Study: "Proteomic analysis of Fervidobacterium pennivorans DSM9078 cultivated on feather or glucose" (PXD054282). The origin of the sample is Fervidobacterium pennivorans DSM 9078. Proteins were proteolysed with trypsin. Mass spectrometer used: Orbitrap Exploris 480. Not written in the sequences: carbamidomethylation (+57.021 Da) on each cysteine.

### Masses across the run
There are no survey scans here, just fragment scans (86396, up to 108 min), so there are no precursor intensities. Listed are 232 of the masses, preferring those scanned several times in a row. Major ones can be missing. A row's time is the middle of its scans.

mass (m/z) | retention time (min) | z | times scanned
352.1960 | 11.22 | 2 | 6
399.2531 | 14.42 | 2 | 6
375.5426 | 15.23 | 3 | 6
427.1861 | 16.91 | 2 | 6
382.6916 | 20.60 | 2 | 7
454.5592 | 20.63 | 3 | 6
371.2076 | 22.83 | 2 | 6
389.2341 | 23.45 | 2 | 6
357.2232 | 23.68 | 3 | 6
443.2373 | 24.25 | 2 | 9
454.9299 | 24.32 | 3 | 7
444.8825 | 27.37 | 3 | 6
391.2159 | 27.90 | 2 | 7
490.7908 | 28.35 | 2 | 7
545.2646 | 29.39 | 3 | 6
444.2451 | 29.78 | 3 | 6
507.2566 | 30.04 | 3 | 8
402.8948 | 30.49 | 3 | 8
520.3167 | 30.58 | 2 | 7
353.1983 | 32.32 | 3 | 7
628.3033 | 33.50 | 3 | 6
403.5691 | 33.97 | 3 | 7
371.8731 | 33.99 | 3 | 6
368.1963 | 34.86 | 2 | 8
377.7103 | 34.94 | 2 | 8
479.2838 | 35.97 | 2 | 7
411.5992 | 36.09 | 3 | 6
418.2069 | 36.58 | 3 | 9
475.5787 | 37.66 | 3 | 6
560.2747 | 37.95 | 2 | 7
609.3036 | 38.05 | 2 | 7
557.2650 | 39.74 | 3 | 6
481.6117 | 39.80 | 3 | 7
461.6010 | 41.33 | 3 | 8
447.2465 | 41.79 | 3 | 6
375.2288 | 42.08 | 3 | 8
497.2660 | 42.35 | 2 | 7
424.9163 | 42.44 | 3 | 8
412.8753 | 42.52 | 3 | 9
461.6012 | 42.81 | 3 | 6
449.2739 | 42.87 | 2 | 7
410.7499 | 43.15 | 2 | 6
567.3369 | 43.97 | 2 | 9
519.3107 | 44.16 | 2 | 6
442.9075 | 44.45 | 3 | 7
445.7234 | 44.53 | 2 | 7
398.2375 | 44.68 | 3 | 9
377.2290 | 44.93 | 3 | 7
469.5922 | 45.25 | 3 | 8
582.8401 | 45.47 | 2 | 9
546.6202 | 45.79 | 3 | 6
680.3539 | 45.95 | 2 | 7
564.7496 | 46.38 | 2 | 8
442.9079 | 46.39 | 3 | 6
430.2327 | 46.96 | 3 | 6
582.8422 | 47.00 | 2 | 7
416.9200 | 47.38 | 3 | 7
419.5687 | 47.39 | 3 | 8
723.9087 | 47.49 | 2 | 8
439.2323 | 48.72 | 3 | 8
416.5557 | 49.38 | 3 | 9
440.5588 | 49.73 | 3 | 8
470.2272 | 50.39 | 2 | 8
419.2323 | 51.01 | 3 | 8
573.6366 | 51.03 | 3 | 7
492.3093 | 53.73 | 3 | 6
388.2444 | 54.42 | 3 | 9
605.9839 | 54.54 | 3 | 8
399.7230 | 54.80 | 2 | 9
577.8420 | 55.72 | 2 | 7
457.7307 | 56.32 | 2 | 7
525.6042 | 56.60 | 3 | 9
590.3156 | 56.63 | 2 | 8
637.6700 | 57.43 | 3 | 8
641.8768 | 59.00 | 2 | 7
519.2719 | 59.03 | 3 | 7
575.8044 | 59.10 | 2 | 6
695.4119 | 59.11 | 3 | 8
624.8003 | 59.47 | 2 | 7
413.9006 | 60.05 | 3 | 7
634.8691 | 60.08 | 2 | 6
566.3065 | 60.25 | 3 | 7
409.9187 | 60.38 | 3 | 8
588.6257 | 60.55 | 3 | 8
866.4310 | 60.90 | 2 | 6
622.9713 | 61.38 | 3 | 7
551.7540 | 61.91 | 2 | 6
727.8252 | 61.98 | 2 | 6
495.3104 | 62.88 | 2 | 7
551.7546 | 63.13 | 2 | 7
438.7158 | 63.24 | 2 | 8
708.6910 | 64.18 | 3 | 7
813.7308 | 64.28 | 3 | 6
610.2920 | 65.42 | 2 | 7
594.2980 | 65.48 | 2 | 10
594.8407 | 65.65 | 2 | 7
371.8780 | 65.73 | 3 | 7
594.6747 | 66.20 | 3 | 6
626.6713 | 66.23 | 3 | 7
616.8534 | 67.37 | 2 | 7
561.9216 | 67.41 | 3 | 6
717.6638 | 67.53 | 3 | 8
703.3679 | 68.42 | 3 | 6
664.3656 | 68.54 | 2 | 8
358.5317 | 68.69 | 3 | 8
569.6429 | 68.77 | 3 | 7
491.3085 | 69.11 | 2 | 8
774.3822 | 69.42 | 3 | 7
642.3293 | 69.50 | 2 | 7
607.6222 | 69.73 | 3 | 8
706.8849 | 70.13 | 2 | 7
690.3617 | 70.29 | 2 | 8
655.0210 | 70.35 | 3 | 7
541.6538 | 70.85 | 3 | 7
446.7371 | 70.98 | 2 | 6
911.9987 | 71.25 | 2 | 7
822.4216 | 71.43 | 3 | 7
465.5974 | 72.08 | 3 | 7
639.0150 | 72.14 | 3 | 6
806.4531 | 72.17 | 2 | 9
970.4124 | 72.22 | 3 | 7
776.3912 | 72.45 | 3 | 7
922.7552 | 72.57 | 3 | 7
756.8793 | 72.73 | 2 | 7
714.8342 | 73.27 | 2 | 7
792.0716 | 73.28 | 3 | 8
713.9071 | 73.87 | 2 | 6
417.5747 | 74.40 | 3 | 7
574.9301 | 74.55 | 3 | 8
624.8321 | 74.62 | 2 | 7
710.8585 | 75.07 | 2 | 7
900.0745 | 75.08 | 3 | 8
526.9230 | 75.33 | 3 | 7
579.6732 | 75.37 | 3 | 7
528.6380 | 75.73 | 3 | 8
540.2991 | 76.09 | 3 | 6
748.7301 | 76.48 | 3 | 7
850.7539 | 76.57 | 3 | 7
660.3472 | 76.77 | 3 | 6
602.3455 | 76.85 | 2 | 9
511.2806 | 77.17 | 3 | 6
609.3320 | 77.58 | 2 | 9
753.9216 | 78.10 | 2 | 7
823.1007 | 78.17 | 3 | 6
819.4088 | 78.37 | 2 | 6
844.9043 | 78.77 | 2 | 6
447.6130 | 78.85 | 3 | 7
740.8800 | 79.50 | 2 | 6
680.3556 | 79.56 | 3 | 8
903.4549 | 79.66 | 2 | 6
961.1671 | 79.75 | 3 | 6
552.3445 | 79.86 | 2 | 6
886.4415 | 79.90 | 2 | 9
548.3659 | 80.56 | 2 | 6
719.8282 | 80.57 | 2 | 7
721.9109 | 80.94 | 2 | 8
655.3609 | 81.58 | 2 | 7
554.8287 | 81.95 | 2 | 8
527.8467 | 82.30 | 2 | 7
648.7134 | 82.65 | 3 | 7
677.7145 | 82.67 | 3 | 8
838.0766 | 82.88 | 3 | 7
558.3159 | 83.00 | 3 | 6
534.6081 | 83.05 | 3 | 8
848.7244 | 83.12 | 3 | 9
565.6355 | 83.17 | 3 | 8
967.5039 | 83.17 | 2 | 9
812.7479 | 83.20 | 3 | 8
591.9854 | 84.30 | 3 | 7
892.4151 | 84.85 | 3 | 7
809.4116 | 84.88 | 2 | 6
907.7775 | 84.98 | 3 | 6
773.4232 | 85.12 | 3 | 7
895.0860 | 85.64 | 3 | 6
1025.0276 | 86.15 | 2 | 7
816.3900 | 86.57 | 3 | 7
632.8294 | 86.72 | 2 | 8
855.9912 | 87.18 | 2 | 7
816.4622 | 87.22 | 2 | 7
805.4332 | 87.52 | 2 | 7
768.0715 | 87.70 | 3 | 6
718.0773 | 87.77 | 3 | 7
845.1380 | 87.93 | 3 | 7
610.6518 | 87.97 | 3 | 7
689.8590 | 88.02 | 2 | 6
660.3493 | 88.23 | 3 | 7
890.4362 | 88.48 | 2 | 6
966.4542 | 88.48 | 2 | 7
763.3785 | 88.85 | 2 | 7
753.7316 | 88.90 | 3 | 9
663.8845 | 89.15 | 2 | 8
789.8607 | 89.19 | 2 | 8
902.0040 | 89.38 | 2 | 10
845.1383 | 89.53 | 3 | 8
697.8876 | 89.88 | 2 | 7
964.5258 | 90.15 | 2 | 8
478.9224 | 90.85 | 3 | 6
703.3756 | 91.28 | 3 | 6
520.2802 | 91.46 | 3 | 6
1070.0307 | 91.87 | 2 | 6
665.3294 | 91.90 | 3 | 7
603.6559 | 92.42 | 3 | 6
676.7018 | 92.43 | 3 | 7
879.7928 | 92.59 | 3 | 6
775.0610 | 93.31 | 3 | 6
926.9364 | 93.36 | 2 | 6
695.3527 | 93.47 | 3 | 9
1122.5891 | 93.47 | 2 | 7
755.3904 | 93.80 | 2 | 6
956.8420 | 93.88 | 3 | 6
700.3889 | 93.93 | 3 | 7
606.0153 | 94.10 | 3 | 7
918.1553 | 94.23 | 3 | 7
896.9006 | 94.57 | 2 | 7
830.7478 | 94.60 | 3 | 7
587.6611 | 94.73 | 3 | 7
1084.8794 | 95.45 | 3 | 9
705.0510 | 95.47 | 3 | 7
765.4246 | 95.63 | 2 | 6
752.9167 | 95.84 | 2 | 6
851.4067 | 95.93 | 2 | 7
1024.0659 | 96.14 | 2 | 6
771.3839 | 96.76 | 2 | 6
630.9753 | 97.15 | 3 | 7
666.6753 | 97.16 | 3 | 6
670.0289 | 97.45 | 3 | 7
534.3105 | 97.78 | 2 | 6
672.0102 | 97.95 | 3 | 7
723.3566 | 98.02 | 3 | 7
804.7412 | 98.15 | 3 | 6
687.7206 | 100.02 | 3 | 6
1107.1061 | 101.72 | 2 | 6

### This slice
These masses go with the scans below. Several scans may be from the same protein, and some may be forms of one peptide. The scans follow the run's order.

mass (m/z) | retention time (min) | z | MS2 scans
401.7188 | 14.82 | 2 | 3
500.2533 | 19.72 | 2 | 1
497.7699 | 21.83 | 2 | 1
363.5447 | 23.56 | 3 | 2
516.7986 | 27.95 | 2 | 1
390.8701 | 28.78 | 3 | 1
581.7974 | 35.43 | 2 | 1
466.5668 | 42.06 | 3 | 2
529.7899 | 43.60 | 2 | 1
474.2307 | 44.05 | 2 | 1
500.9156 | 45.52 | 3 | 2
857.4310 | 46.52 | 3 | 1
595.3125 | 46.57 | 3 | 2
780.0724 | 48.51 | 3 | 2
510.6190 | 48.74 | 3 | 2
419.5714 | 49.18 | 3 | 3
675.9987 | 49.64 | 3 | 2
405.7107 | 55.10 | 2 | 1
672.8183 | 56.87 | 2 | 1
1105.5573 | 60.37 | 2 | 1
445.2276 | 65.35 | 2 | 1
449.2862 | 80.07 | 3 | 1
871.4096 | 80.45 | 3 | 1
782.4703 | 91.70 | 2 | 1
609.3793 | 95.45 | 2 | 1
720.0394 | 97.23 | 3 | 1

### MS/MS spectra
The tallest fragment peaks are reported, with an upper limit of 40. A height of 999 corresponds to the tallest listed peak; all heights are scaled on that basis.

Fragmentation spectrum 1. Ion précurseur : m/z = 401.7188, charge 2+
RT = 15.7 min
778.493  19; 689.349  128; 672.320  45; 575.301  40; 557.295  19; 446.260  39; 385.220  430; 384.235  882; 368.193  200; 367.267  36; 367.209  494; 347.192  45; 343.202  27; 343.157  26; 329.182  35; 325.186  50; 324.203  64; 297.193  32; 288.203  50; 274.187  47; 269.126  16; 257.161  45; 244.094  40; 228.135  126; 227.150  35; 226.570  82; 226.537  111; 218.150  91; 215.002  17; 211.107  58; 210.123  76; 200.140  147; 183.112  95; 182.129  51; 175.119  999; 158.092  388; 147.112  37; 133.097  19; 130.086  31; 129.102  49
What each peak is:
| m/z | ion |
|---|---|
| 147.11 | y_1 +K |
| 218.15 | y_2 +A |
| 347.19 | y_3 +E |
| 446.26 | y_4 +V |
| 575.30 | y_5 +E |
| 689.35 | y_6 +N |
| 228.14 | b_2 +IN |
| 129.10 | y_1-H2O |
| 130.09 | y_1-NH3 |
| 557.30 | y_5-H2O |
| 672.32 | y_6-NH3 |
| 210.12 | b_2-H2O |
| 211.11 | b_2-NH3 |
| 200.14 | a_2 |
| 329.18 | a_3 |
Peptide: INEVEAK (almost certain)
From: S-layer protein (Ferpe_0956, H9UC23)

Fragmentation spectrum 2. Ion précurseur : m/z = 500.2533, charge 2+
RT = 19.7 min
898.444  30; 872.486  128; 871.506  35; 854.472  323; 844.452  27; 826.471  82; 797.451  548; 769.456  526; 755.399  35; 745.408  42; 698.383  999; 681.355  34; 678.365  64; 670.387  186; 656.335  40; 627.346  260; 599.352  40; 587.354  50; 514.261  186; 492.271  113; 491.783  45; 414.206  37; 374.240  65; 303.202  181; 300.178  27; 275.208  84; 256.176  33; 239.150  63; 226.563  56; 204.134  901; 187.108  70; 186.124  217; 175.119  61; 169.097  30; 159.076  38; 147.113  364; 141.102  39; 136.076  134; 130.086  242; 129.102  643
What each peak is:
| m/z | ion |
|---|---|
| 147.11 | y_1 +K |
| 678.37 | y_6 |
| 898.44 | y_8 +GY |
| 159.08 | b_2 +TG |
| 129.10 | y_1-H2O |
| 130.09 | y_1-NH3 |
| 136.08 | immonium Y |
Peptide: TGYTTETVK (highly likely)
From: Phosphosugar isomerase (Ferpe_1024, H9UC89)
Apparently also in the isolation window: VREEIAVGK/2 at m/z 500.79, with y_2 204.13, b_2 256.18, y_3 303.20, y_4 374.24, b_4 514.26, b_5 627.35, b_6 698.38, y_7 745.41, b_7 797.45, b_8 854.47

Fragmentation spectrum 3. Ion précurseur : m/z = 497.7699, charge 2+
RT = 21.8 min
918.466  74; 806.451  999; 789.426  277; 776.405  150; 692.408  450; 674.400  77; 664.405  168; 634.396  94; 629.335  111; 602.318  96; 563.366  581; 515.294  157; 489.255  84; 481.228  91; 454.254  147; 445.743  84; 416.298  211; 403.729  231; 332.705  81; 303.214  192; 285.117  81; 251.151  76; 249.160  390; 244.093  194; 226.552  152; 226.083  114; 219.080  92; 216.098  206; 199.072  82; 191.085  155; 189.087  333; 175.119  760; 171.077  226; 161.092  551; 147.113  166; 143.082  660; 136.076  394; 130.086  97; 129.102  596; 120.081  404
What each peak is:
| m/z | ion |
|---|---|
| 175.12 | y_1 +R |
| 303.21 | y_2 +K |
| 416.30 | y_3 +L |
| 563.37 | y_4 +F |
| 692.41 | y_5 +E |
| 806.45 | y_6 +N |
| 403.73 | y_6++ |
| 454.25 | y_7++ +T |
| 189.09 | b_2 +ST |
| 674.40 | y_5-H2O |
| 789.43 | y_6-NH3 |
| 445.74 | y_7-NH3++ |
| 171.08 | b_2-H2O |
| 285.12 | b_3-H2O |
| 161.09 | a_2 |
| 489.26 | precursor-NH3++ |
| 216.10 | TN internal |
| 226.08 | NE-H2O internal |
| 244.09 | NE internal |
| 120.08 | immonium F |
Peptide: STNEFLKR (almost certain)
From: BirA, biotin-(Acetyl-CoA-carboxylase) ligase (Ferpe_1645, H9UDW0)

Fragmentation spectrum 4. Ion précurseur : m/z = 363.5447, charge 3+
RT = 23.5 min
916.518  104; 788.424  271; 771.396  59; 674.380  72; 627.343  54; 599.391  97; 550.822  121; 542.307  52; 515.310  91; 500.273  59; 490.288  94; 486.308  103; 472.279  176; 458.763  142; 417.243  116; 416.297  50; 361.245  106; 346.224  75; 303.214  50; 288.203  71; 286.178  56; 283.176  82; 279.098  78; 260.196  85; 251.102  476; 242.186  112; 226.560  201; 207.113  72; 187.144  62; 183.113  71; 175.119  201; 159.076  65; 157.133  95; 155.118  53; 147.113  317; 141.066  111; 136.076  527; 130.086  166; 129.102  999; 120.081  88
What each peak is:
| m/z | ion |
|---|---|
| 147.11 | y_1 +K |
| 260.20 | y_2 +L |
| 361.25 | y_3 +T |
| 490.29 | y_4 +E |
| 242.19 | b_2 +LK |
| 500.27 | b_4 +EE |
| 129.10 | y_1-H2O |
| 130.09 | y_1-NH3 |
| 472.28 | y_4-H2O |
| 286.18 | y_5-H2O++ |
Peptide: LKEEVETLK (almost certain)
From: S-layer protein (Ferpe_0956, H9UC23)

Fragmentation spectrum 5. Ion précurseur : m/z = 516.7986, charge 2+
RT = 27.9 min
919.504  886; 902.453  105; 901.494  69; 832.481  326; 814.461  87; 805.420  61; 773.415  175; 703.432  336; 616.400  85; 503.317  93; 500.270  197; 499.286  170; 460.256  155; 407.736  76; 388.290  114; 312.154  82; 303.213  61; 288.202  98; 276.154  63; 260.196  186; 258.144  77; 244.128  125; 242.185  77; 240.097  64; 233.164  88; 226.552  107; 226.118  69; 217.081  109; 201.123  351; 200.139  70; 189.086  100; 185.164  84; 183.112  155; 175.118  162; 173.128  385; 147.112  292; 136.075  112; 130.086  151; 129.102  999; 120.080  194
What each peak is:
| m/z | ion |
|---|---|
| 147.11 | y_1 +K |
| 260.20 | y_2 +L |
| 388.29 | y_3 +K |
| 503.32 | y_4 +D |
| 616.40 | y_5 +L |
| 703.43 | y_6 +S |
| 832.48 | y_7 +E |
| 919.50 | y_8 +S |
| 460.26 | y_8++ |
| 201.12 | b_2 +IS |
| 129.10 | y_1-H2O |
| 130.09 | y_1-NH3 |
| 242.19 | y_2-H2O |
| 814.46 | y_7-H2O |
| 407.74 | y_7-H2O++ |
| 901.49 | y_8-H2O |
| 183.11 | b_2-H2O |
| 312.15 | b_3-H2O |
| 173.13 | a_2 |
| 189.09 | SE-CO internal |
| 217.08 | SE internal |
| 244.13 | DK internal |
Peptide: ISESLDKLK (almost certain)
From: S-layer protein (Ferpe_0956, H9UC23)

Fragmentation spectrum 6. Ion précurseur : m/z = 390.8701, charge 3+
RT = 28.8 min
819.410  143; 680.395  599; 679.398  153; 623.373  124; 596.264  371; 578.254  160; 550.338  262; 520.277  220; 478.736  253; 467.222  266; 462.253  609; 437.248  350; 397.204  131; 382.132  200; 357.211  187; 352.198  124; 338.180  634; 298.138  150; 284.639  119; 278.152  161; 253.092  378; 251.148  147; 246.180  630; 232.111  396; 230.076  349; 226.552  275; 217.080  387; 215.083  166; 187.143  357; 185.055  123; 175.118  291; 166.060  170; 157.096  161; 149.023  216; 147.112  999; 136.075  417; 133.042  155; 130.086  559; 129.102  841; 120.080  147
What each peak is:
| m/z | ion |
|---|---|
| 147.11 | y_1 +K |
| 246.18 | y_2 +V |
| 462.25 | y_4 +SE |
| 819.41 | y_7 +DEL |
| 478.74 | y_8++ +H |
| 352.20 | b_3 +TIH |
| 467.22 | b_4 +D |
| 596.26 | b_5 +E |
| 129.10 | y_1-H2O |
| 130.09 | y_1-NH3 |
| 357.21 | y_3-H2O |
| 578.25 | b_5-H2O |
| 187.14 | a_2 |
| 382.13 | HDE internal |
Peptide: TIHDELSEVK (almost certain)
From: S-layer protein (Ferpe_0956, H9UC23)

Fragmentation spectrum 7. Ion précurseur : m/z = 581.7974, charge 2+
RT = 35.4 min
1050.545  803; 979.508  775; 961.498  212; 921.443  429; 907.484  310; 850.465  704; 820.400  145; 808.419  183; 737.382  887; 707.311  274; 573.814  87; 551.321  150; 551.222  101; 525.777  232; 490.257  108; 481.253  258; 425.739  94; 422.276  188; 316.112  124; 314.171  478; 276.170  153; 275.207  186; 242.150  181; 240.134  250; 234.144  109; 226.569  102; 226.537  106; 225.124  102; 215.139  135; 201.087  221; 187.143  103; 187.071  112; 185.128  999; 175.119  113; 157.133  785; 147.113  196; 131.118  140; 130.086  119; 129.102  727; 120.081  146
What each peak is:
| m/z | ion |
|---|---|
| 175.12 | y_1 +R |
| 551.22 | y_4 +TCD |
| 707.31 | y_6 +GV |
| 820.40 | y_7 +L |
| 921.44 | y_8 +T |
| 242.15 | b_2 +IQ |
| 225.12 | b_2-NH3 |
Peptide: IQTLGVTCDR (highly likely)
From: Phosphosugar isomerase (Ferpe_1024, H9UC89)

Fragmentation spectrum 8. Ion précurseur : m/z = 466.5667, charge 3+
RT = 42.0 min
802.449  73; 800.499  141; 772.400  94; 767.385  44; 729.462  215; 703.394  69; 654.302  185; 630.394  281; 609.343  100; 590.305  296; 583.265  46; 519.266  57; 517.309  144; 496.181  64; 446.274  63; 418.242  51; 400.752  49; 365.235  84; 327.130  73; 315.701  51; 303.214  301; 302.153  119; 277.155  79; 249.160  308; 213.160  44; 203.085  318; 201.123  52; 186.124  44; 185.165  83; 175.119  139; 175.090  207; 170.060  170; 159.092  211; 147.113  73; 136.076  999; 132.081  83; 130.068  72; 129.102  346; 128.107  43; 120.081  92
What each peak is:
| m/z | ion |
|---|---|
| 147.11 | y_1 +K |
| 446.27 | y_4 +NGK |
| 609.34 | y_5 +Y |
| 772.40 | y_6 +Y |
| 129.10 | y_1-H2O |
| 496.18 | b_4-NH3 |
| 327.13 | PND internal |
| 136.08 | immonium Y |
| 159.09 | immonium W |
Peptide: WPNDIYYNGKK (highly likely)
From: BirA, biotin-(Acetyl-CoA-carboxylase) ligase (Ferpe_1645, H9UDW0)

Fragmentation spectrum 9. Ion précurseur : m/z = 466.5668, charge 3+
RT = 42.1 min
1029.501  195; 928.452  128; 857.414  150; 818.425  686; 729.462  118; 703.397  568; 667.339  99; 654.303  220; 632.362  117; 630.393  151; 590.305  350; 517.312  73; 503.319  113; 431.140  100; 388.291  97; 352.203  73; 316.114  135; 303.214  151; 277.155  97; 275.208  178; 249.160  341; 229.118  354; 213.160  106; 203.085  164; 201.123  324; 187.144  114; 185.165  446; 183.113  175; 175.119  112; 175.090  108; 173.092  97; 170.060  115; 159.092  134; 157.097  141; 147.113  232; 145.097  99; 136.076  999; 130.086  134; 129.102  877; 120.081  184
What each peak is:
| m/z | ion |
|---|---|
| 147.11 | y_1 +K |
| 275.21 | y_2 +K |
| 129.10 | y_1-H2O |
| 130.09 | y_1-NH3 |
| 136.08 | immonium Y |
| 159.09 | immonium W |
Peptide: WPNDIYYNGKK (about even)
From: BirA, biotin-(Acetyl-CoA-carboxylase) ligase (Ferpe_1645, H9UDW0), if the peptide is right

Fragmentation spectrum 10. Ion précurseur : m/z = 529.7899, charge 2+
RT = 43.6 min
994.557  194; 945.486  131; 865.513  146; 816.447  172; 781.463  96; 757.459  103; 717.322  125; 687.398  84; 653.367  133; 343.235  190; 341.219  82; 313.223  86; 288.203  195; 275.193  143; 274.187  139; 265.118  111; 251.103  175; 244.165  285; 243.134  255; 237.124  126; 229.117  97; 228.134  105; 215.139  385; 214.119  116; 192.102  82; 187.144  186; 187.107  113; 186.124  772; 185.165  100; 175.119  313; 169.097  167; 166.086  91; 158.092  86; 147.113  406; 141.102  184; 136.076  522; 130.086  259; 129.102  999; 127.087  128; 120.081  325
What each peak is:
| m/z | ion |
|---|---|
| 147.11 | y_1 +K |
| 687.40 | y_6 |
| 816.45 | y_7 +E |
| 945.49 | y_8 +E |
| 243.13 | b_2 +IE |
| 129.10 | y_1-H2O |
| 130.09 | y_1-NH3 |
| 215.14 | a_2 |
Peptide: IEEIDLAQK (almost certain)
From: S-layer protein (Ferpe_0956, H9UC23)

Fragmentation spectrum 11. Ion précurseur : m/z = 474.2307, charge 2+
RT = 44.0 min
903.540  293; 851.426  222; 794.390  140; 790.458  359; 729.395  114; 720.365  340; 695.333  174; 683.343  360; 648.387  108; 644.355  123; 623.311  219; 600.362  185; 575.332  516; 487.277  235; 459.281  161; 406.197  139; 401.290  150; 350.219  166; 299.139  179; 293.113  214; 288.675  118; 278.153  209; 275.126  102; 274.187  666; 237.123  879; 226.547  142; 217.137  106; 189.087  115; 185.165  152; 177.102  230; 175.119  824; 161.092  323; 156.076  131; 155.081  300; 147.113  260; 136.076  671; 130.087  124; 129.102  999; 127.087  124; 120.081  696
What each peak is:
| m/z | ion |
|---|---|
| 147.11 | y_1 +K |
| 278.15 | y_2 +M |
| 683.34 | y_5 +YEI |
| 129.10 | y_1-H2O |
| 130.09 | y_1-NH3 |
| 237.12 | a_2 |
| 406.20 | YEI internal |
| 136.08 | immonium Y |
Peptide: TYYEIMK (highly likely)
From: Phosphosugar isomerase (Ferpe_1024, H9UC89)
Apparently also in the isolation window: LVHHLVPSFDVR/3 at m/z 473.60, with y_1 175.12, y_2 274.19, b_3 350.22, b_4 487.28, b_5 600.36, y_5 623.31, y_6 720.37

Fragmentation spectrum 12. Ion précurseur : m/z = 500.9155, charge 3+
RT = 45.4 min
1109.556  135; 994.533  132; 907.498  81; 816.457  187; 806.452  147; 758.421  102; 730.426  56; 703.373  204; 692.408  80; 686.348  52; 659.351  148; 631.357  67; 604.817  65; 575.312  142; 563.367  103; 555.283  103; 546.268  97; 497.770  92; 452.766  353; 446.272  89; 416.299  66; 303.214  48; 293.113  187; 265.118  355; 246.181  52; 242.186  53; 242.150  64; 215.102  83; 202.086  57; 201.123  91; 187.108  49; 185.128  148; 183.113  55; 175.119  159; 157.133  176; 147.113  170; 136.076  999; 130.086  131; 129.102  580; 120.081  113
Relative to scan 3, this peptide measures about 506.20 Da heavier. The peaks in common include scan 3's y_1, y_2, y_3, y_4, y_5 and y_6.
What each peak is:
| m/z | ion |
|---|---|
| 175.12 | y_1 +R |
| 303.21 | y_2 +K |
| 416.30 | y_3 +L |
| 563.37 | y_4 +F |
| 692.41 | y_5 +E |
| 806.45 | y_6 +N |
| 907.50 | y_7 +T |
| 994.53 | y_8 +S |
| 497.77 | y_8++ |
| 1109.56 | y_9 +D |
| 555.28 | y_9++ |
| 604.82 | y_10++ +V |
| 293.11 | b_2 +YE |
| 265.12 | a_2 |
| 187.11 | VD-CO internal |
| 215.10 | VD internal |
| 242.19 | LK internal |
| 120.08 | immonium F |
| 136.08 | immonium Y |
Peptide: YEVDSTNEFLKR (almost certain)
From: BirA, biotin-(Acetyl-CoA-carboxylase) ligase (Ferpe_1645, H9UDW0)

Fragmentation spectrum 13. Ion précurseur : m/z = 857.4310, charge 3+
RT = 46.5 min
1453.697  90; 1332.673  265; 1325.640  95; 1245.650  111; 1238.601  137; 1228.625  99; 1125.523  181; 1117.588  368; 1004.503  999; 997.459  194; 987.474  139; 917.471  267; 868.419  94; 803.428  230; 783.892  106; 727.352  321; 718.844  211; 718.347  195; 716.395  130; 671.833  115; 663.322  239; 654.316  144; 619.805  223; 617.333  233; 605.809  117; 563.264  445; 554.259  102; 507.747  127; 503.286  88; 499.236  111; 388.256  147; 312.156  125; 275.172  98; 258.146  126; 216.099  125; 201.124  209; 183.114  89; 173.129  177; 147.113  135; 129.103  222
What each peak is:
| m/z | ion |
|---|---|
| 147.11 | y_1 +K |
| 275.17 | y_2 +Q |
| 388.26 | y_3 +L |
| 503.29 | y_4 +D |
| 617.33 | y_5 +N |
| 716.40 | y_6 +V |
| 803.43 | y_7 +S |
| 917.47 | y_8 +N |
| 1004.50 | y_9 +S |
| 1117.59 | y_10 +I |
| 1245.65 | y_11 +Q |
| 1332.67 | y_12 +S |
| 201.12 | b_2 +LS |
| 868.42 | b_8 |
| 997.46 | b_9 +E |
| 499.24 | b_9++ |
| 1125.52 | b_10 +Q |
| 563.26 | b_10++ |
| 1238.60 | b_11 +L |
| 619.81 | b_11++ |
| 1325.64 | b_12 +S |
| 663.32 | b_12++ |
| 1453.70 | b_13 +Q |
| 727.35 | b_13++ |
| 783.89 | b_14++ +I |
| 129.10 | y_1-H2O |
| 258.15 | y_2-NH3 |
| 987.47 | y_9-NH3 |
| 1228.63 | y_11-NH3 |
| 183.11 | b_2-H2O |
| 312.16 | b_3-H2O |
| 554.26 | b_10-H2O++ |
| 654.32 | b_12-H2O++ |
| 718.35 | b_13-H2O++ |
| 718.84 | b_13-NH3++ |
| 173.13 | a_2 |
| 216.10 | SQ internal |
Peptide: LSESKADHEQLSQISNSVNDLQK (almost certain)
From: S-layer protein (Ferpe_0956, H9UC23)

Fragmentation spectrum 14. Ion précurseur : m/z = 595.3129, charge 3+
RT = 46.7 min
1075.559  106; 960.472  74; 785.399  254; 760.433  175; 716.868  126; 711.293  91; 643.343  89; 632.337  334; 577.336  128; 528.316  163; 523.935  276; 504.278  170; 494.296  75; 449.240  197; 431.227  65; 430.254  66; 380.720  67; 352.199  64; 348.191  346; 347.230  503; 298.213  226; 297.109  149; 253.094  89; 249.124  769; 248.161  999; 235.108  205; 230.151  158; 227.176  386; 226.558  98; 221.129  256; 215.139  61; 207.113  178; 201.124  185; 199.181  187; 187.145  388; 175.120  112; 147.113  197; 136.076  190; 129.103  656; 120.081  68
Relative to scan 6, this peptide measures about 613.33 Da heavier. Shared peaks include scan 6's b_3. Moved by the same mass, divided by the ion's charge: that scan's y_1 to 760.43 (y_6 here), y_8++ to 785.40 (y_13++ here).
What each peak is:
| m/z | ion |
|---|---|
| 175.12 | y_1 +R |
| 504.28 | y_4 +TVE |
| 632.34 | y_5 +Q |
| 760.43 | y_6 +K |
| 380.72 | y_6++ |
| 430.25 | y_7++ +V |
| 716.87 | y_12++ |
| 785.40 | y_13++ +H |
| 523.94 | y_13+++ |
| 215.14 | b_2 +TI |
| 352.20 | b_3 +H |
| 187.15 | a_2 |
Peptide: TIHDELSEVKQTVER (almost certain)
From: S-layer protein (Ferpe_0956, H9UC23)

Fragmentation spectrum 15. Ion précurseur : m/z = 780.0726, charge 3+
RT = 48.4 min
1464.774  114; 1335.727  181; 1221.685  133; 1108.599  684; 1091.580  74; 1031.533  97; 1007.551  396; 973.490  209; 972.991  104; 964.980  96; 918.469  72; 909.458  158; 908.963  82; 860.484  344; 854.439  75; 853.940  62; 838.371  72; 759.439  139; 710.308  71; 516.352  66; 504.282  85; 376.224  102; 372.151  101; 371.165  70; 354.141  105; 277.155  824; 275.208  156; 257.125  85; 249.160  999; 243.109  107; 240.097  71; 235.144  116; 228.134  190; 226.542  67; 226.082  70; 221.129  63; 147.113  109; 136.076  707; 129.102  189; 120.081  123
What each peak is:
| m/z | ion |
|---|---|
| 147.11 | y_1 +K |
| 275.21 | y_2 +K |
| 516.35 | y_4 +QI |
| 759.44 | y_6 +NE |
| 860.48 | y_7 +T |
| 1007.55 | y_8 +F |
| 1108.60 | y_9 +T |
| 1221.69 | y_10 +I |
| 1335.73 | y_11 +N |
| 1464.77 | y_12 +E |
| 853.94 | y_14++ +NQ |
| 1031.53 | y_17++ +VQQ |
| 277.16 | b_2 +IY |
| 376.22 | b_3 +V |
| 504.28 | b_4 +Q |
| 129.10 | y_1-H2O |
| 1091.58 | y_9-NH3 |
| 908.96 | y_15-H2O++ |
| 909.46 | y_15-NH3++ |
| 972.99 | y_16-H2O++ |
| 973.49 | y_16-NH3++ |
| 249.16 | a_2 |
| 228.13 | VQ internal |
| 243.11 | QN internal |
| 257.13 | QQ internal |
| 354.14 | NQE-H2O internal |
| 371.17 | QQN internal |
| 372.15 | NQE internal |
| 120.08 | immonium F |
| 136.08 | immonium Y |
| 854.44 | y_14++ 13C |
Peptide: IYVQQNQENITFTNEQIKK (almost certain)
From: S-layer protein (Ferpe_0956, H9UC23)

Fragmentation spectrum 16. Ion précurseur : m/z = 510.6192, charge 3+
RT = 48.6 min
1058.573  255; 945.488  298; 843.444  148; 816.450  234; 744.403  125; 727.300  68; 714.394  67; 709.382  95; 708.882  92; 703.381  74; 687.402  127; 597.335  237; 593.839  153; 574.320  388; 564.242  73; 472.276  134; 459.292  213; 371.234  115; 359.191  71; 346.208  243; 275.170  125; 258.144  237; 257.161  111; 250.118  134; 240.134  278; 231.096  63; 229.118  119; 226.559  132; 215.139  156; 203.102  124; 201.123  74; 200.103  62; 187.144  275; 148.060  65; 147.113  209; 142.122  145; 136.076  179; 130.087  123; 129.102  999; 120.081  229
Relative to scan 10, the neutral mass is about 471.27 Da heavier. Recurring here: that scan's y_1, y_6, y_7 and y_8.
What each peak is:
| m/z | ion |
|---|---|
| 147.11 | y_1 +K |
| 275.17 | y_2 +Q |
| 346.21 | y_3 +A |
| 459.29 | y_4 +L |
| 574.32 | y_5 +D |
| 687.40 | y_6 +I |
| 816.45 | y_7 +E |
| 945.49 | y_8 +E |
| 1058.57 | y_9 +I |
| 593.84 | y_10++ +K |
| 708.88 | y_12++ +TE |
| 215.14 | b_2 +LT |
| 472.28 | b_4 +EK |
| 843.44 | b_7 +IEE |
| 129.10 | y_1-H2O |
| 130.09 | y_1-NH3 |
| 257.16 | y_2-H2O |
| 258.14 | y_2-NH3 |
| 187.14 | a_2 |
| 200.10 | AQ internal |
| 201.12 | ID-CO internal |
| 203.10 | TE-CO internal |
| 229.12 | ID internal |
| 231.10 | TE internal |
| 359.19 | TEK internal |
| 709.38 | y_12++ 13C |
Peptide: LTEKIEEIDLAQK (almost certain)
From: S-layer protein (Ferpe_0956, H9UC23)

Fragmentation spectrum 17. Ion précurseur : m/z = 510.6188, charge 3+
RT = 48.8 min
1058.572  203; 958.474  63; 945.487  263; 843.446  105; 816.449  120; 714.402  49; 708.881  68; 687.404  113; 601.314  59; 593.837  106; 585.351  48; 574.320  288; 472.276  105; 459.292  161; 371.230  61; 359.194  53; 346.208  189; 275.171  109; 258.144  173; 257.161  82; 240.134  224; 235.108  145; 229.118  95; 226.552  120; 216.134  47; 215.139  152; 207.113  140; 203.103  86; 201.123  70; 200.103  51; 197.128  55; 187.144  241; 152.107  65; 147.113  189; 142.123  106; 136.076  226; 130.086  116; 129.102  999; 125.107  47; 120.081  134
The same precursor as scan 16 and at about the same time. Recurring here: scan 16's y_4, y_5, y_6, y_7, y_8, y_9, y_10++ and y_12++.
What each peak is:
| m/z | ion |
|---|---|
| 147.11 | y_1 +K |
| 275.17 | y_2 +Q |
| 346.21 | y_3 +A |
| 459.29 | y_4 +L |
| 574.32 | y_5 +D |
| 687.40 | y_6 +I |
| 816.45 | y_7 +E |
| 945.49 | y_8 +E |
| 1058.57 | y_9 +I |
| 593.84 | y_10++ +K |
| 708.88 | y_12++ +TE |
| 215.14 | b_2 +LT |
| 472.28 | b_4 +EK |
| 714.40 | b_6 +IE |
| 843.45 | b_7 +E |
| 129.10 | y_1-H2O |
| 130.09 | y_1-NH3 |
| 257.16 | y_2-H2O |
| 258.14 | y_2-NH3 |
| 197.13 | b_2-H2O |
| 187.14 | a_2 |
| 200.10 | AQ internal |
| 201.12 | ID-CO internal |
| 229.12 | ID internal |
| 359.19 | TEK internal |
| 371.23 | EKI internal |
Peptide: LTEKIEEIDLAQK (almost certain)
From: S-layer protein (Ferpe_0956, H9UC23)

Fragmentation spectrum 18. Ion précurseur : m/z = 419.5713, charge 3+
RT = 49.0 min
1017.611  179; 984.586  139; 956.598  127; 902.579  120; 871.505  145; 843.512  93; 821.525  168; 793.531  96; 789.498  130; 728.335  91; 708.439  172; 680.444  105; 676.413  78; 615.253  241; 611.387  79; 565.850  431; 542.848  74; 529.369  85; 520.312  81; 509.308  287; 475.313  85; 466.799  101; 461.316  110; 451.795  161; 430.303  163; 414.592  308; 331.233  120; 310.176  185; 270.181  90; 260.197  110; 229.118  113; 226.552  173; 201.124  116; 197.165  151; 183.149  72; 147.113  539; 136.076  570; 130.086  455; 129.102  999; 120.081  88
What each peak is:
| m/z | ion |
|---|---|
| 147.11 | y_1 +K |
| 260.20 | y_2 +I |
| 331.23 | y_3 +A |
| 430.30 | y_4 +V |
| 529.37 | y_5 +V |
| 615.25 | b_6 |
| 728.34 | b_7 +I |
| 129.10 | y_1-H2O |
| 130.09 | y_1-NH3 |
| 270.18 | VVA internal |
| 120.08 | immonium F |
Peptide: SFHDGAIVVAIK (almost certain)
From: BirA, biotin-(Acetyl-CoA-carboxylase) ligase (Ferpe_1645, H9UDW0)
Apparently also in the isolation window: KLDLLRPIYK/3 at m/z 420.27, with y_2 310.18, y_4 520.31, y_5 676.41, y_6 789.50, y_7 902.58, y_8 1017.61

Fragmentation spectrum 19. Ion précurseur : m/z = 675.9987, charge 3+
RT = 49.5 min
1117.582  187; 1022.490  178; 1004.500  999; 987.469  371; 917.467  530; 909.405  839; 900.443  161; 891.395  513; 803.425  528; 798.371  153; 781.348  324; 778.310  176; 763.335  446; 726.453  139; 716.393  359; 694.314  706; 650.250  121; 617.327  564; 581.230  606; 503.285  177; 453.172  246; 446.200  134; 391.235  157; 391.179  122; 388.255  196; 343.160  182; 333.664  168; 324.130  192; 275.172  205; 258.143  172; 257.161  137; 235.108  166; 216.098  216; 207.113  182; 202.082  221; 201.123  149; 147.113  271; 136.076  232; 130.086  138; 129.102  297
Against scan 13, this peptide measures about 544.30 Da lighter. Shared peaks include scan 13's y_3, y_4, y_5, y_6, y_7, y_8, y_9 and y_10. Moved by the same mass: scan 13's b_8 to 324.13 (b_3 here), b_9 to 453.17 (b_4 here), b_10 to 581.23 (b_5 here), b_11 to 694.31 (b_6 here), b_12 to 781.35 (b_7 here).
What each peak is:
| m/z | ion |
|---|---|
| 147.11 | y_1 +K |
| 275.17 | y_2 +Q |
| 388.26 | y_3 +L |
| 503.29 | y_4 +D |
| 617.33 | y_5 +N |
| 716.39 | y_6 +V |
| 803.43 | y_7 +S |
| 917.47 | y_8 +N |
| 1004.50 | y_9 +S |
| 1117.58 | y_10 +I |
| 324.13 | b_3 +ADH |
| 453.17 | b_4 +E |
| 581.23 | b_5 +Q |
| 694.31 | b_6 +L |
| 781.35 | b_7 +S |
| 391.18 | b_7++ |
| 909.41 | b_8 +Q |
| 1022.49 | b_9 +I |
| 129.10 | y_1-H2O |
| 130.09 | y_1-NH3 |
| 257.16 | y_2-H2O |
| 258.14 | y_2-NH3 |
| 900.44 | y_8-NH3 |
| 987.47 | y_9-NH3 |
| 763.34 | b_7-H2O |
| 891.40 | b_8-H2O |
| 446.20 | b_8-H2O++ |
| 201.12 | LS internal |
| 202.08 | SN internal |
| 216.10 | SQ internal |
| 343.16 | NDL internal |
Peptide: ADHEQLSQISNSVNDLQK (almost certain)
From: S-layer protein (Ferpe_0956, H9UC23)

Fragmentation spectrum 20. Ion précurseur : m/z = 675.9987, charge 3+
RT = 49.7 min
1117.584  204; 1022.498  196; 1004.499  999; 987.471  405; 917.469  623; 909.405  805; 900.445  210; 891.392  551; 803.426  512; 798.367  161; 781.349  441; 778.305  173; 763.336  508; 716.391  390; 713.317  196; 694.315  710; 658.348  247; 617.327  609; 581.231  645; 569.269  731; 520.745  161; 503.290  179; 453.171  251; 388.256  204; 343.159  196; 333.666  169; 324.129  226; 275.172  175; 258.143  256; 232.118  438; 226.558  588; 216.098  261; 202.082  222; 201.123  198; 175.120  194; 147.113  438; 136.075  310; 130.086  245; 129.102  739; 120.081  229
Same precursor as scan 19 and at about the same time. Recurring here: that scan's y_2, y_3, y_5, y_6, y_7, y_8, y_9 and y_10.
What each peak is:
| m/z | ion |
|---|---|
| 147.11 | y_1 +K |
| 275.17 | y_2 +Q |
| 388.26 | y_3 +L |
| 617.33 | y_5 +ND |
| 716.39 | y_6 +V |
| 803.43 | y_7 +S |
| 917.47 | y_8 +N |
| 1004.50 | y_9 +S |
| 1117.58 | y_10 +I |
| 324.13 | b_3 +ADH |
| 453.17 | b_4 +E |
| 581.23 | b_5 +Q |
| 694.32 | b_6 +L |
| 781.35 | b_7 +S |
| 909.41 | b_8 +Q |
| 1022.50 | b_9 +I |
| 129.10 | y_1-H2O |
| 130.09 | y_1-NH3 |
| 258.14 | y_2-NH3 |
| 900.45 | y_8-NH3 |
| 987.47 | y_9-NH3 |
| 763.34 | b_7-H2O |
| 891.39 | b_8-H2O |
| 201.12 | LS internal |
| 202.08 | SN internal |
| 216.10 | SQ internal |
| 343.16 | NDL internal |
Peptide: ADHEQLSQISNSVNDLQK (almost certain)
From: S-layer protein (Ferpe_0956, H9UC23)

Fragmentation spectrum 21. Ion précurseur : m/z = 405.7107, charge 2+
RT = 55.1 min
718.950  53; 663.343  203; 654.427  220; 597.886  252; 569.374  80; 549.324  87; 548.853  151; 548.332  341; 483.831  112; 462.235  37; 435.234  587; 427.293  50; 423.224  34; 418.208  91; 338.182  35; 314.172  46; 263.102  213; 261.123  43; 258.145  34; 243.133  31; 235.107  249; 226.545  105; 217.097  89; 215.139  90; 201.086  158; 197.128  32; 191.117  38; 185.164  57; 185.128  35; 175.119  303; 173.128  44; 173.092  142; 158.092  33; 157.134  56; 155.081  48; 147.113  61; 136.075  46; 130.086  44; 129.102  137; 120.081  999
What each peak is: -
Peptide: unknown

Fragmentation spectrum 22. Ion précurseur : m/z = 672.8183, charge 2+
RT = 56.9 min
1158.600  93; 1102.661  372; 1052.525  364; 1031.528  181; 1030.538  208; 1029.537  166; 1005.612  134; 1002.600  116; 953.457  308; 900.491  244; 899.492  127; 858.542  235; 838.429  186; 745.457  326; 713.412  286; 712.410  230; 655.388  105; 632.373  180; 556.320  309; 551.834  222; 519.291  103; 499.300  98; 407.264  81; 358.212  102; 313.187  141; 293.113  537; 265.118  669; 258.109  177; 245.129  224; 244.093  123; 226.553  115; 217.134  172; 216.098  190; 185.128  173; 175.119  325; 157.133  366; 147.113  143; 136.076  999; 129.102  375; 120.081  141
Compared with scan 12, the neutral mass is about 156.10 Da lighter. Recurring here: that scan's b_2. Moved by the same mass: that scan's y_2 to 147.11 (y_1 here), y_4 to 407.26 (y_3 here), y_8 to 838.43 (y_7 here), y_9 to 953.46 (y_8 here).
What each peak is:
| m/z | ion |
|---|---|
| 147.11 | y_1 +K |
| 407.26 | y_3 +FL |
| 838.43 | y_7 |
| 953.46 | y_8 +D |
| 1052.53 | y_9 +V |
| 293.11 | b_2 +YE |
| 129.10 | y_1-H2O |
| 265.12 | a_2 |
| 120.08 | immonium F |
| 136.08 | immonium Y |
Peptide: YEVDSTNEFLK (almost certain)
From: BirA, biotin-(Acetyl-CoA-carboxylase) ligase (Ferpe_1645, H9UDW0)

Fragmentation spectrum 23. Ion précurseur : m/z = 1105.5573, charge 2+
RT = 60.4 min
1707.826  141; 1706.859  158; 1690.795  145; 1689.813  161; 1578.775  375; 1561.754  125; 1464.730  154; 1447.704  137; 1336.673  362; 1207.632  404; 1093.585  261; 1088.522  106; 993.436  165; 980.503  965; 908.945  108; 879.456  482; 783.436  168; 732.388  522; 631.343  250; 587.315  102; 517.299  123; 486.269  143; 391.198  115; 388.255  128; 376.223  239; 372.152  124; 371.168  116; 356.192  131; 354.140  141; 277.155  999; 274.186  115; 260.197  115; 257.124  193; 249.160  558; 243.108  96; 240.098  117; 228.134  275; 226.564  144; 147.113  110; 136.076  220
Compared with scan 15, the neutral mass is about 128.10 Da lighter. The peaks in common include scan 15's b_2, b_3 and y_1. Moved by the same mass: scan 15's y_4 to 388.26 (y_3 here), y_6 to 631.34 (y_5 here), y_7 to 732.39 (y_6 here), y_8 to 879.46 (y_7 here), y_9 to 980.50 (y_8 here).
What each peak is:
| m/z | ion |
|---|---|
| 147.11 | y_1 +K |
| 260.20 | y_2 +I |
| 388.26 | y_3 +Q |
| 517.30 | y_4 +E |
| 631.34 | y_5 +N |
| 732.39 | y_6 +T |
| 879.46 | y_7 +F |
| 980.50 | y_8 +T |
| 1093.59 | y_9 +I |
| 1207.63 | y_10 +N |
| 1336.67 | y_11 +E |
| 1464.73 | y_12 +Q |
| 1578.78 | y_13 +N |
| 277.16 | b_2 +IY |
| 376.22 | b_3 +V |
| 1447.70 | y_12-NH3 |
| 1689.81 | y_14-NH3 |
| 908.95 | y_15-H2O++ |
| 486.27 | b_4-H2O |
| 1561.75 | b_13-H2O |
| 249.16 | a_2 |
| 228.13 | VQ internal |
| 243.11 | QN internal |
| 257.12 | QQ internal |
| 354.14 | NQE-H2O internal |
| 356.19 | VQQ internal |
| 371.17 | QQN internal |
| 372.15 | NQE internal |
| 391.20 | YVQ internal |
| 136.08 | immonium Y |
Peptide: IYVQQNQENITFTNEQIK (almost certain)
From: S-layer protein (Ferpe_0956, H9UC23)

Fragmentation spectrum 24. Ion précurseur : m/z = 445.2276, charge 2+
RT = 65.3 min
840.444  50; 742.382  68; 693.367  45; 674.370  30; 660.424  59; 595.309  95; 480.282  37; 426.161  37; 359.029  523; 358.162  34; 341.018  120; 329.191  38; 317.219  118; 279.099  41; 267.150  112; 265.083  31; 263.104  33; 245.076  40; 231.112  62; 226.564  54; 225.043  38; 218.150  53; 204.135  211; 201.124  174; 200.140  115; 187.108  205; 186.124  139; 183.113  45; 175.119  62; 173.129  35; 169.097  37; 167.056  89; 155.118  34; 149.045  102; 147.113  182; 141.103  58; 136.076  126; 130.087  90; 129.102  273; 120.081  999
What each peak is:
| m/z | ion |
|---|---|
| 147.11 | y_1 +K |
| 204.14 | y_2 +G |
| 317.22 | y_3 +L |
| 480.28 | y_4 +Y |
| 595.31 | y_5 +D |
| 742.38 | y_6 +F |
| 129.10 | y_1-H2O |
| 130.09 | y_1-NH3 |
| 186.12 | y_2-H2O |
| 187.11 | y_2-NH3 |
| 267.15 | a_2 |
| 263.10 | FD internal |
| 279.10 | DY internal |
| 120.08 | immonium F |
| 136.08 | immonium Y |
Peptide: FFDYLGK (almost certain)
From: Site-specific recombinase XerD (Ferpe_1361, H9UD44)

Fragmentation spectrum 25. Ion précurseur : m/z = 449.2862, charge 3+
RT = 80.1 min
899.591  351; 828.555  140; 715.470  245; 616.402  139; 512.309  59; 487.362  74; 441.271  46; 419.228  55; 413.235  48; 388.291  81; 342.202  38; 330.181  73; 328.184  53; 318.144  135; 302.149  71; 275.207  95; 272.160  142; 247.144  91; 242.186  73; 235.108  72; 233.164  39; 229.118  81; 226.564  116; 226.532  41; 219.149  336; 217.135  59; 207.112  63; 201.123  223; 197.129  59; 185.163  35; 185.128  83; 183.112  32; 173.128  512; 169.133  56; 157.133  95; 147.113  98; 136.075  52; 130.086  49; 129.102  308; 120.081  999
What each peak is:
| m/z | ion |
|---|---|
| 147.11 | y_1 +K |
| 275.21 | y_2 +K |
| 388.29 | y_3 +L |
| 487.36 | y_4 +V |
| 616.40 | y_5 +E |
| 715.47 | y_6 +V |
| 828.56 | y_7 +I |
| 899.59 | y_8 +A |
| 247.14 | b_2 +VF |
| 129.10 | y_1-H2O |
| 130.09 | y_1-NH3 |
| 219.15 | a_2 |
| 157.13 | IA-CO internal |
| 173.13 | SI-CO internal |
| 183.11 | SI-H2O internal |
| 185.13 | IA internal |
| 201.12 | SI internal |
| 207.11 | FS-CO internal |
| 229.12 | VE internal |
| 235.11 | FS internal |
| 242.19 | LK internal |
| 272.16 | SIA internal |
| 328.18 | VEV internal |
| 342.20 | IVE internal |
| 419.23 | FSIA internal |
| 441.27 | IVEV internal |
| 120.08 | immonium F |
Peptide: VFSIAIVEVLKK (almost certain)
From: BirA, biotin-(Acetyl-CoA-carboxylase) ligase (Ferpe_1645, H9UDW0)

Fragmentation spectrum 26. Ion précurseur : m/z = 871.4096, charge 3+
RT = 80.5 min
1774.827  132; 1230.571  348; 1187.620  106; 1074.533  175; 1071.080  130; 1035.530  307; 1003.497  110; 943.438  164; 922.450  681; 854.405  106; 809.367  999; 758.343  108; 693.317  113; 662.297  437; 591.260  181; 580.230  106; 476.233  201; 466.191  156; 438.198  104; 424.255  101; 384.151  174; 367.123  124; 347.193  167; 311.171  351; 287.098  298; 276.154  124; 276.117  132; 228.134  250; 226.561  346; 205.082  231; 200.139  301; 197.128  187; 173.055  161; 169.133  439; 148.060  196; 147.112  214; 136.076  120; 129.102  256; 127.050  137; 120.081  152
What each peak is: -
Peptide: not identified

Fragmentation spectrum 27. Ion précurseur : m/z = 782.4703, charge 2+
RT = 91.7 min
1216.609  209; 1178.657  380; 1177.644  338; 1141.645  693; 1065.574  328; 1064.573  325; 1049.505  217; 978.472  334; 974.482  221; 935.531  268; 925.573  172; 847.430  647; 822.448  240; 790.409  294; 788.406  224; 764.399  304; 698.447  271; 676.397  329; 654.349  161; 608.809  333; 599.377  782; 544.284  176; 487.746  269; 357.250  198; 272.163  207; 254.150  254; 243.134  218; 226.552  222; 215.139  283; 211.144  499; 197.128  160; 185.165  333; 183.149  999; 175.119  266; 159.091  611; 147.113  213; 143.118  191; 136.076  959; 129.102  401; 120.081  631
What each peak is:
| m/z | ion |
|---|---|
| 147.11 | y_1 +K |
| 599.38 | y_5 |
| 698.45 | y_6 +V |
| 925.57 | y_8 +NI |
| 1141.65 | y_10 +SE |
| 676.40 | y_12++ +PI |
| 129.10 | y_1-H2O |
| 185.17 | a_2 |
Peptide: LVPISENIVPLLEK (highly likely)
From: Site-specific recombinase XerD (Ferpe_1361, H9UD44)
Apparently also in the isolation window: LTGIIEIQFGTTIR/2 at m/z 781.45, with y_1 175.12, b_2 215.14, b_3 272.16, y_7 822.45, y_8 935.53, y_9 1064.57

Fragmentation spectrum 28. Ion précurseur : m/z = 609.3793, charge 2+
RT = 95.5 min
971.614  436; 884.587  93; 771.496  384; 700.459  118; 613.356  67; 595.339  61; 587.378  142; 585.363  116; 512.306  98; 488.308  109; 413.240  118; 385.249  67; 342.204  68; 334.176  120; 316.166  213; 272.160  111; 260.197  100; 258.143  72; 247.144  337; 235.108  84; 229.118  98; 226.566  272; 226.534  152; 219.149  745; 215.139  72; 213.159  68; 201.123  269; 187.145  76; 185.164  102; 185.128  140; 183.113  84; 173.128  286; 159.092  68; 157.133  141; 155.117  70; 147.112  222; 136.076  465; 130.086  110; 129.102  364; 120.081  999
Against scan 25, the neutral mass is about 128.09 Da lighter. The peaks in common include that scan's b_2 and y_1. Moved by the same mass: that scan's y_3 to 260.20 (y_2 here), y_5 to 488.31 (y_4 here), y_6 to 587.38 (y_5 here), y_7 to 700.46 (y_6 here), y_8 to 771.50 (y_7 here).
What each peak is:
| m/z | ion |
|---|---|
| 147.11 | y_1 +K |
| 260.20 | y_2 +L |
| 488.31 | y_4 +EV |
| 587.38 | y_5 +V |
| 700.46 | y_6 +I |
| 771.50 | y_7 +A |
| 884.59 | y_8 +I |
| 971.61 | y_9 +S |
| 247.14 | b_2 +VF |
| 334.18 | b_3 +S |
| 129.10 | y_1-H2O |
| 130.09 | y_1-NH3 |
| 316.17 | b_3-H2O |
| 219.15 | a_2 |
| 157.13 | IA-CO internal |
| 173.13 | SI-CO internal |
| 183.11 | SI-H2O internal |
| 185.13 | IA internal |
| 185.16 | IV-CO internal |
| 201.12 | SI internal |
| 213.16 | IV internal |
| 229.12 | VE internal |
| 235.11 | FS internal |
| 272.16 | SIA internal |
| 342.20 | IVE internal |
| 413.24 | AIVE internal |
| 120.08 | immonium F |
Peptide: VFSIAIVEVLK (almost certain)
From: BirA, biotin-(Acetyl-CoA-carboxylase) ligase (Ferpe_1645, H9UDW0)

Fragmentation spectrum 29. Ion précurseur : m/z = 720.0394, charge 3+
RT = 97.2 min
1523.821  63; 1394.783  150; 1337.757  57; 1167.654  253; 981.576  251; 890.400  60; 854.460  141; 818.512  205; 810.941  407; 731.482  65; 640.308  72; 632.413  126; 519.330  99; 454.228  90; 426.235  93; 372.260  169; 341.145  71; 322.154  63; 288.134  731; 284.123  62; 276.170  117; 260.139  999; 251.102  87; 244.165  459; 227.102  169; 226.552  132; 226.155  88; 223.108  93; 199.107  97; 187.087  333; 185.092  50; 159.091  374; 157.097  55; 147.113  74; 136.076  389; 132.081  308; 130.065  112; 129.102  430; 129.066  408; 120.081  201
What each peak is:
| m/z | ion |
|---|---|
| 147.11 | y_1 +K |
| 244.17 | y_2 +P |
| 372.26 | y_3 +K |
| 519.33 | y_4 +F |
| 632.41 | y_5 +L |
| 731.48 | y_6 +V |
| 818.51 | y_7 +S |
| 981.58 | y_8 +Y |
| 1167.65 | y_9 +W |
| 1337.76 | y_11 +GL |
| 1394.78 | y_12 +G |
| 1523.82 | y_13 +E |
| 810.94 | y_14++ +P |
| 854.46 | y_15++ +S |
| 288.13 | b_2 +TW |
| 129.10 | y_1-H2O |
| 226.16 | y_2-H2O |
| 260.14 | a_2 |
| 157.10 | SP-CO internal |
| 185.09 | SP internal |
| 199.11 | PE-CO internal |
| 223.11 | YS-CO internal |
| 227.10 | PE internal |
| 251.10 | YS internal |
| 276.17 | FK internal |
| 284.12 | PEG internal |
| 341.15 | PEGG internal |
| 454.23 | PEGGL internal |
| 640.31 | PEGGLW internal |
| 120.08 | immonium F |
| 136.08 | immonium Y |
| 159.09 | immonium W |
Peptide: TWYSPEGGLWYSVLFKPK (almost certain)
From: BirA, biotin-(Acetyl-CoA-carboxylase) ligase (Ferpe_1645, H9UDW0)

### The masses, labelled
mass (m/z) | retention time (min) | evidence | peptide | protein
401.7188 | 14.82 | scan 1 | INEVEAK | S-layer protein (H9UC23)
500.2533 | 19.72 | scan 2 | TGYTTETVK | Phosphosugar isomerase (H9UC89)
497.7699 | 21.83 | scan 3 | STNEFLKR | BirA, biotin-(Acetyl-CoA-carboxylase) ligase (H9UDW0)
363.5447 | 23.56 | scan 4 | LKEEVETLK | S-layer protein (H9UC23)
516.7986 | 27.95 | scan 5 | ISESLDKLK | S-layer protein (H9UC23)
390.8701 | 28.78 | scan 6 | TIHDELSEVK | S-layer protein (H9UC23)
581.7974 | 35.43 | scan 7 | IQTLGVTCDR | Phosphosugar isomerase (H9UC89)
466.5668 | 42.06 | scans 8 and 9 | WPNDIYYNGKK | BirA, biotin-(Acetyl-CoA-carboxylase) ligase (H9UDW0)
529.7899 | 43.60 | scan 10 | IEEIDLAQK | S-layer protein (H9UC23)
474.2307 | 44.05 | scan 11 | TYYEIMK | Phosphosugar isomerase (H9UC89)
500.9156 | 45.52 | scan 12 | YEVDSTNEFLKR | BirA, biotin-(Acetyl-CoA-carboxylase) ligase (H9UDW0)
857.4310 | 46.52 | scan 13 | LSESKADHEQLSQISNSVNDLQK | S-layer protein (H9UC23)
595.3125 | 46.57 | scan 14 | TIHDELSEVKQTVER | S-layer protein (H9UC23)
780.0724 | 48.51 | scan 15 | IYVQQNQENITFTNEQIKK | S-layer protein (H9UC23)
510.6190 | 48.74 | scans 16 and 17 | LTEKIEEIDLAQK | S-layer protein (H9UC23)
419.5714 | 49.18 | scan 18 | SFHDGAIVVAIK | BirA, biotin-(Acetyl-CoA-carboxylase) ligase (H9UDW0)
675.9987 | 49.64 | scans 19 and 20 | ADHEQLSQISNSVNDLQK | S-layer protein (H9UC23)
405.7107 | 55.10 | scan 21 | unknown | -
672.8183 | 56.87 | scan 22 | YEVDSTNEFLK | BirA, biotin-(Acetyl-CoA-carboxylase) ligase (H9UDW0)
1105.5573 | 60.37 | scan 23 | IYVQQNQENITFTNEQIK | S-layer protein (H9UC23)
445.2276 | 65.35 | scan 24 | FFDYLGK | Site-specific recombinase XerD (H9UD44)
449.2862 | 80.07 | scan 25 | VFSIAIVEVLKK | BirA, biotin-(Acetyl-CoA-carboxylase) ligase (H9UDW0)
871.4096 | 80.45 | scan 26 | unknown | -
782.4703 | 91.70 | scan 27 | LVPISENIVPLLEK | Site-specific recombinase XerD (H9UD44)
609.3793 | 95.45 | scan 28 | VFSIAIVEVLK | BirA, biotin-(Acetyl-CoA-carboxylase) ligase (H9UDW0)
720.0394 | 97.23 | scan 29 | TWYSPEGGLWYSVLFKPK | BirA, biotin-(Acetyl-CoA-carboxylase) ligase (H9UDW0)

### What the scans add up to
- Scans 1, 4, 5, 6, 10, 13, 14, 15, 16, 17, 19, 20 and 23: 11 peptides of S-layer protein (Ferpe_0956, H9UC23). These scans cover residues 829-837, 844-878 and 886-936 of its 970 residues.
- Scans 2, 7 and 11: 3 peptides of Phosphosugar isomerase (Ferpe_1024, H9UC89). These scans cover residues 6-12, 90-98 and 107-116 of its 311 residues.
- Scans 3, 8, 12, 18, 22, 25, 28 and 29: 8 peptides of BirA, biotin-(Acetyl-CoA-carboxylase) ligase (Ferpe_1645, H9UDW0). These scans cover residues 10-21, 25-36, 47-64, 75-86 and 95-105 of its 237 residues. Scan 9 may belong here too.
- Scans 24 and 27: 2 peptides of Site-specific recombinase XerD (Ferpe_1361, H9UD44). These scans cover residues 29-35 and 172-185 of its 281 residues.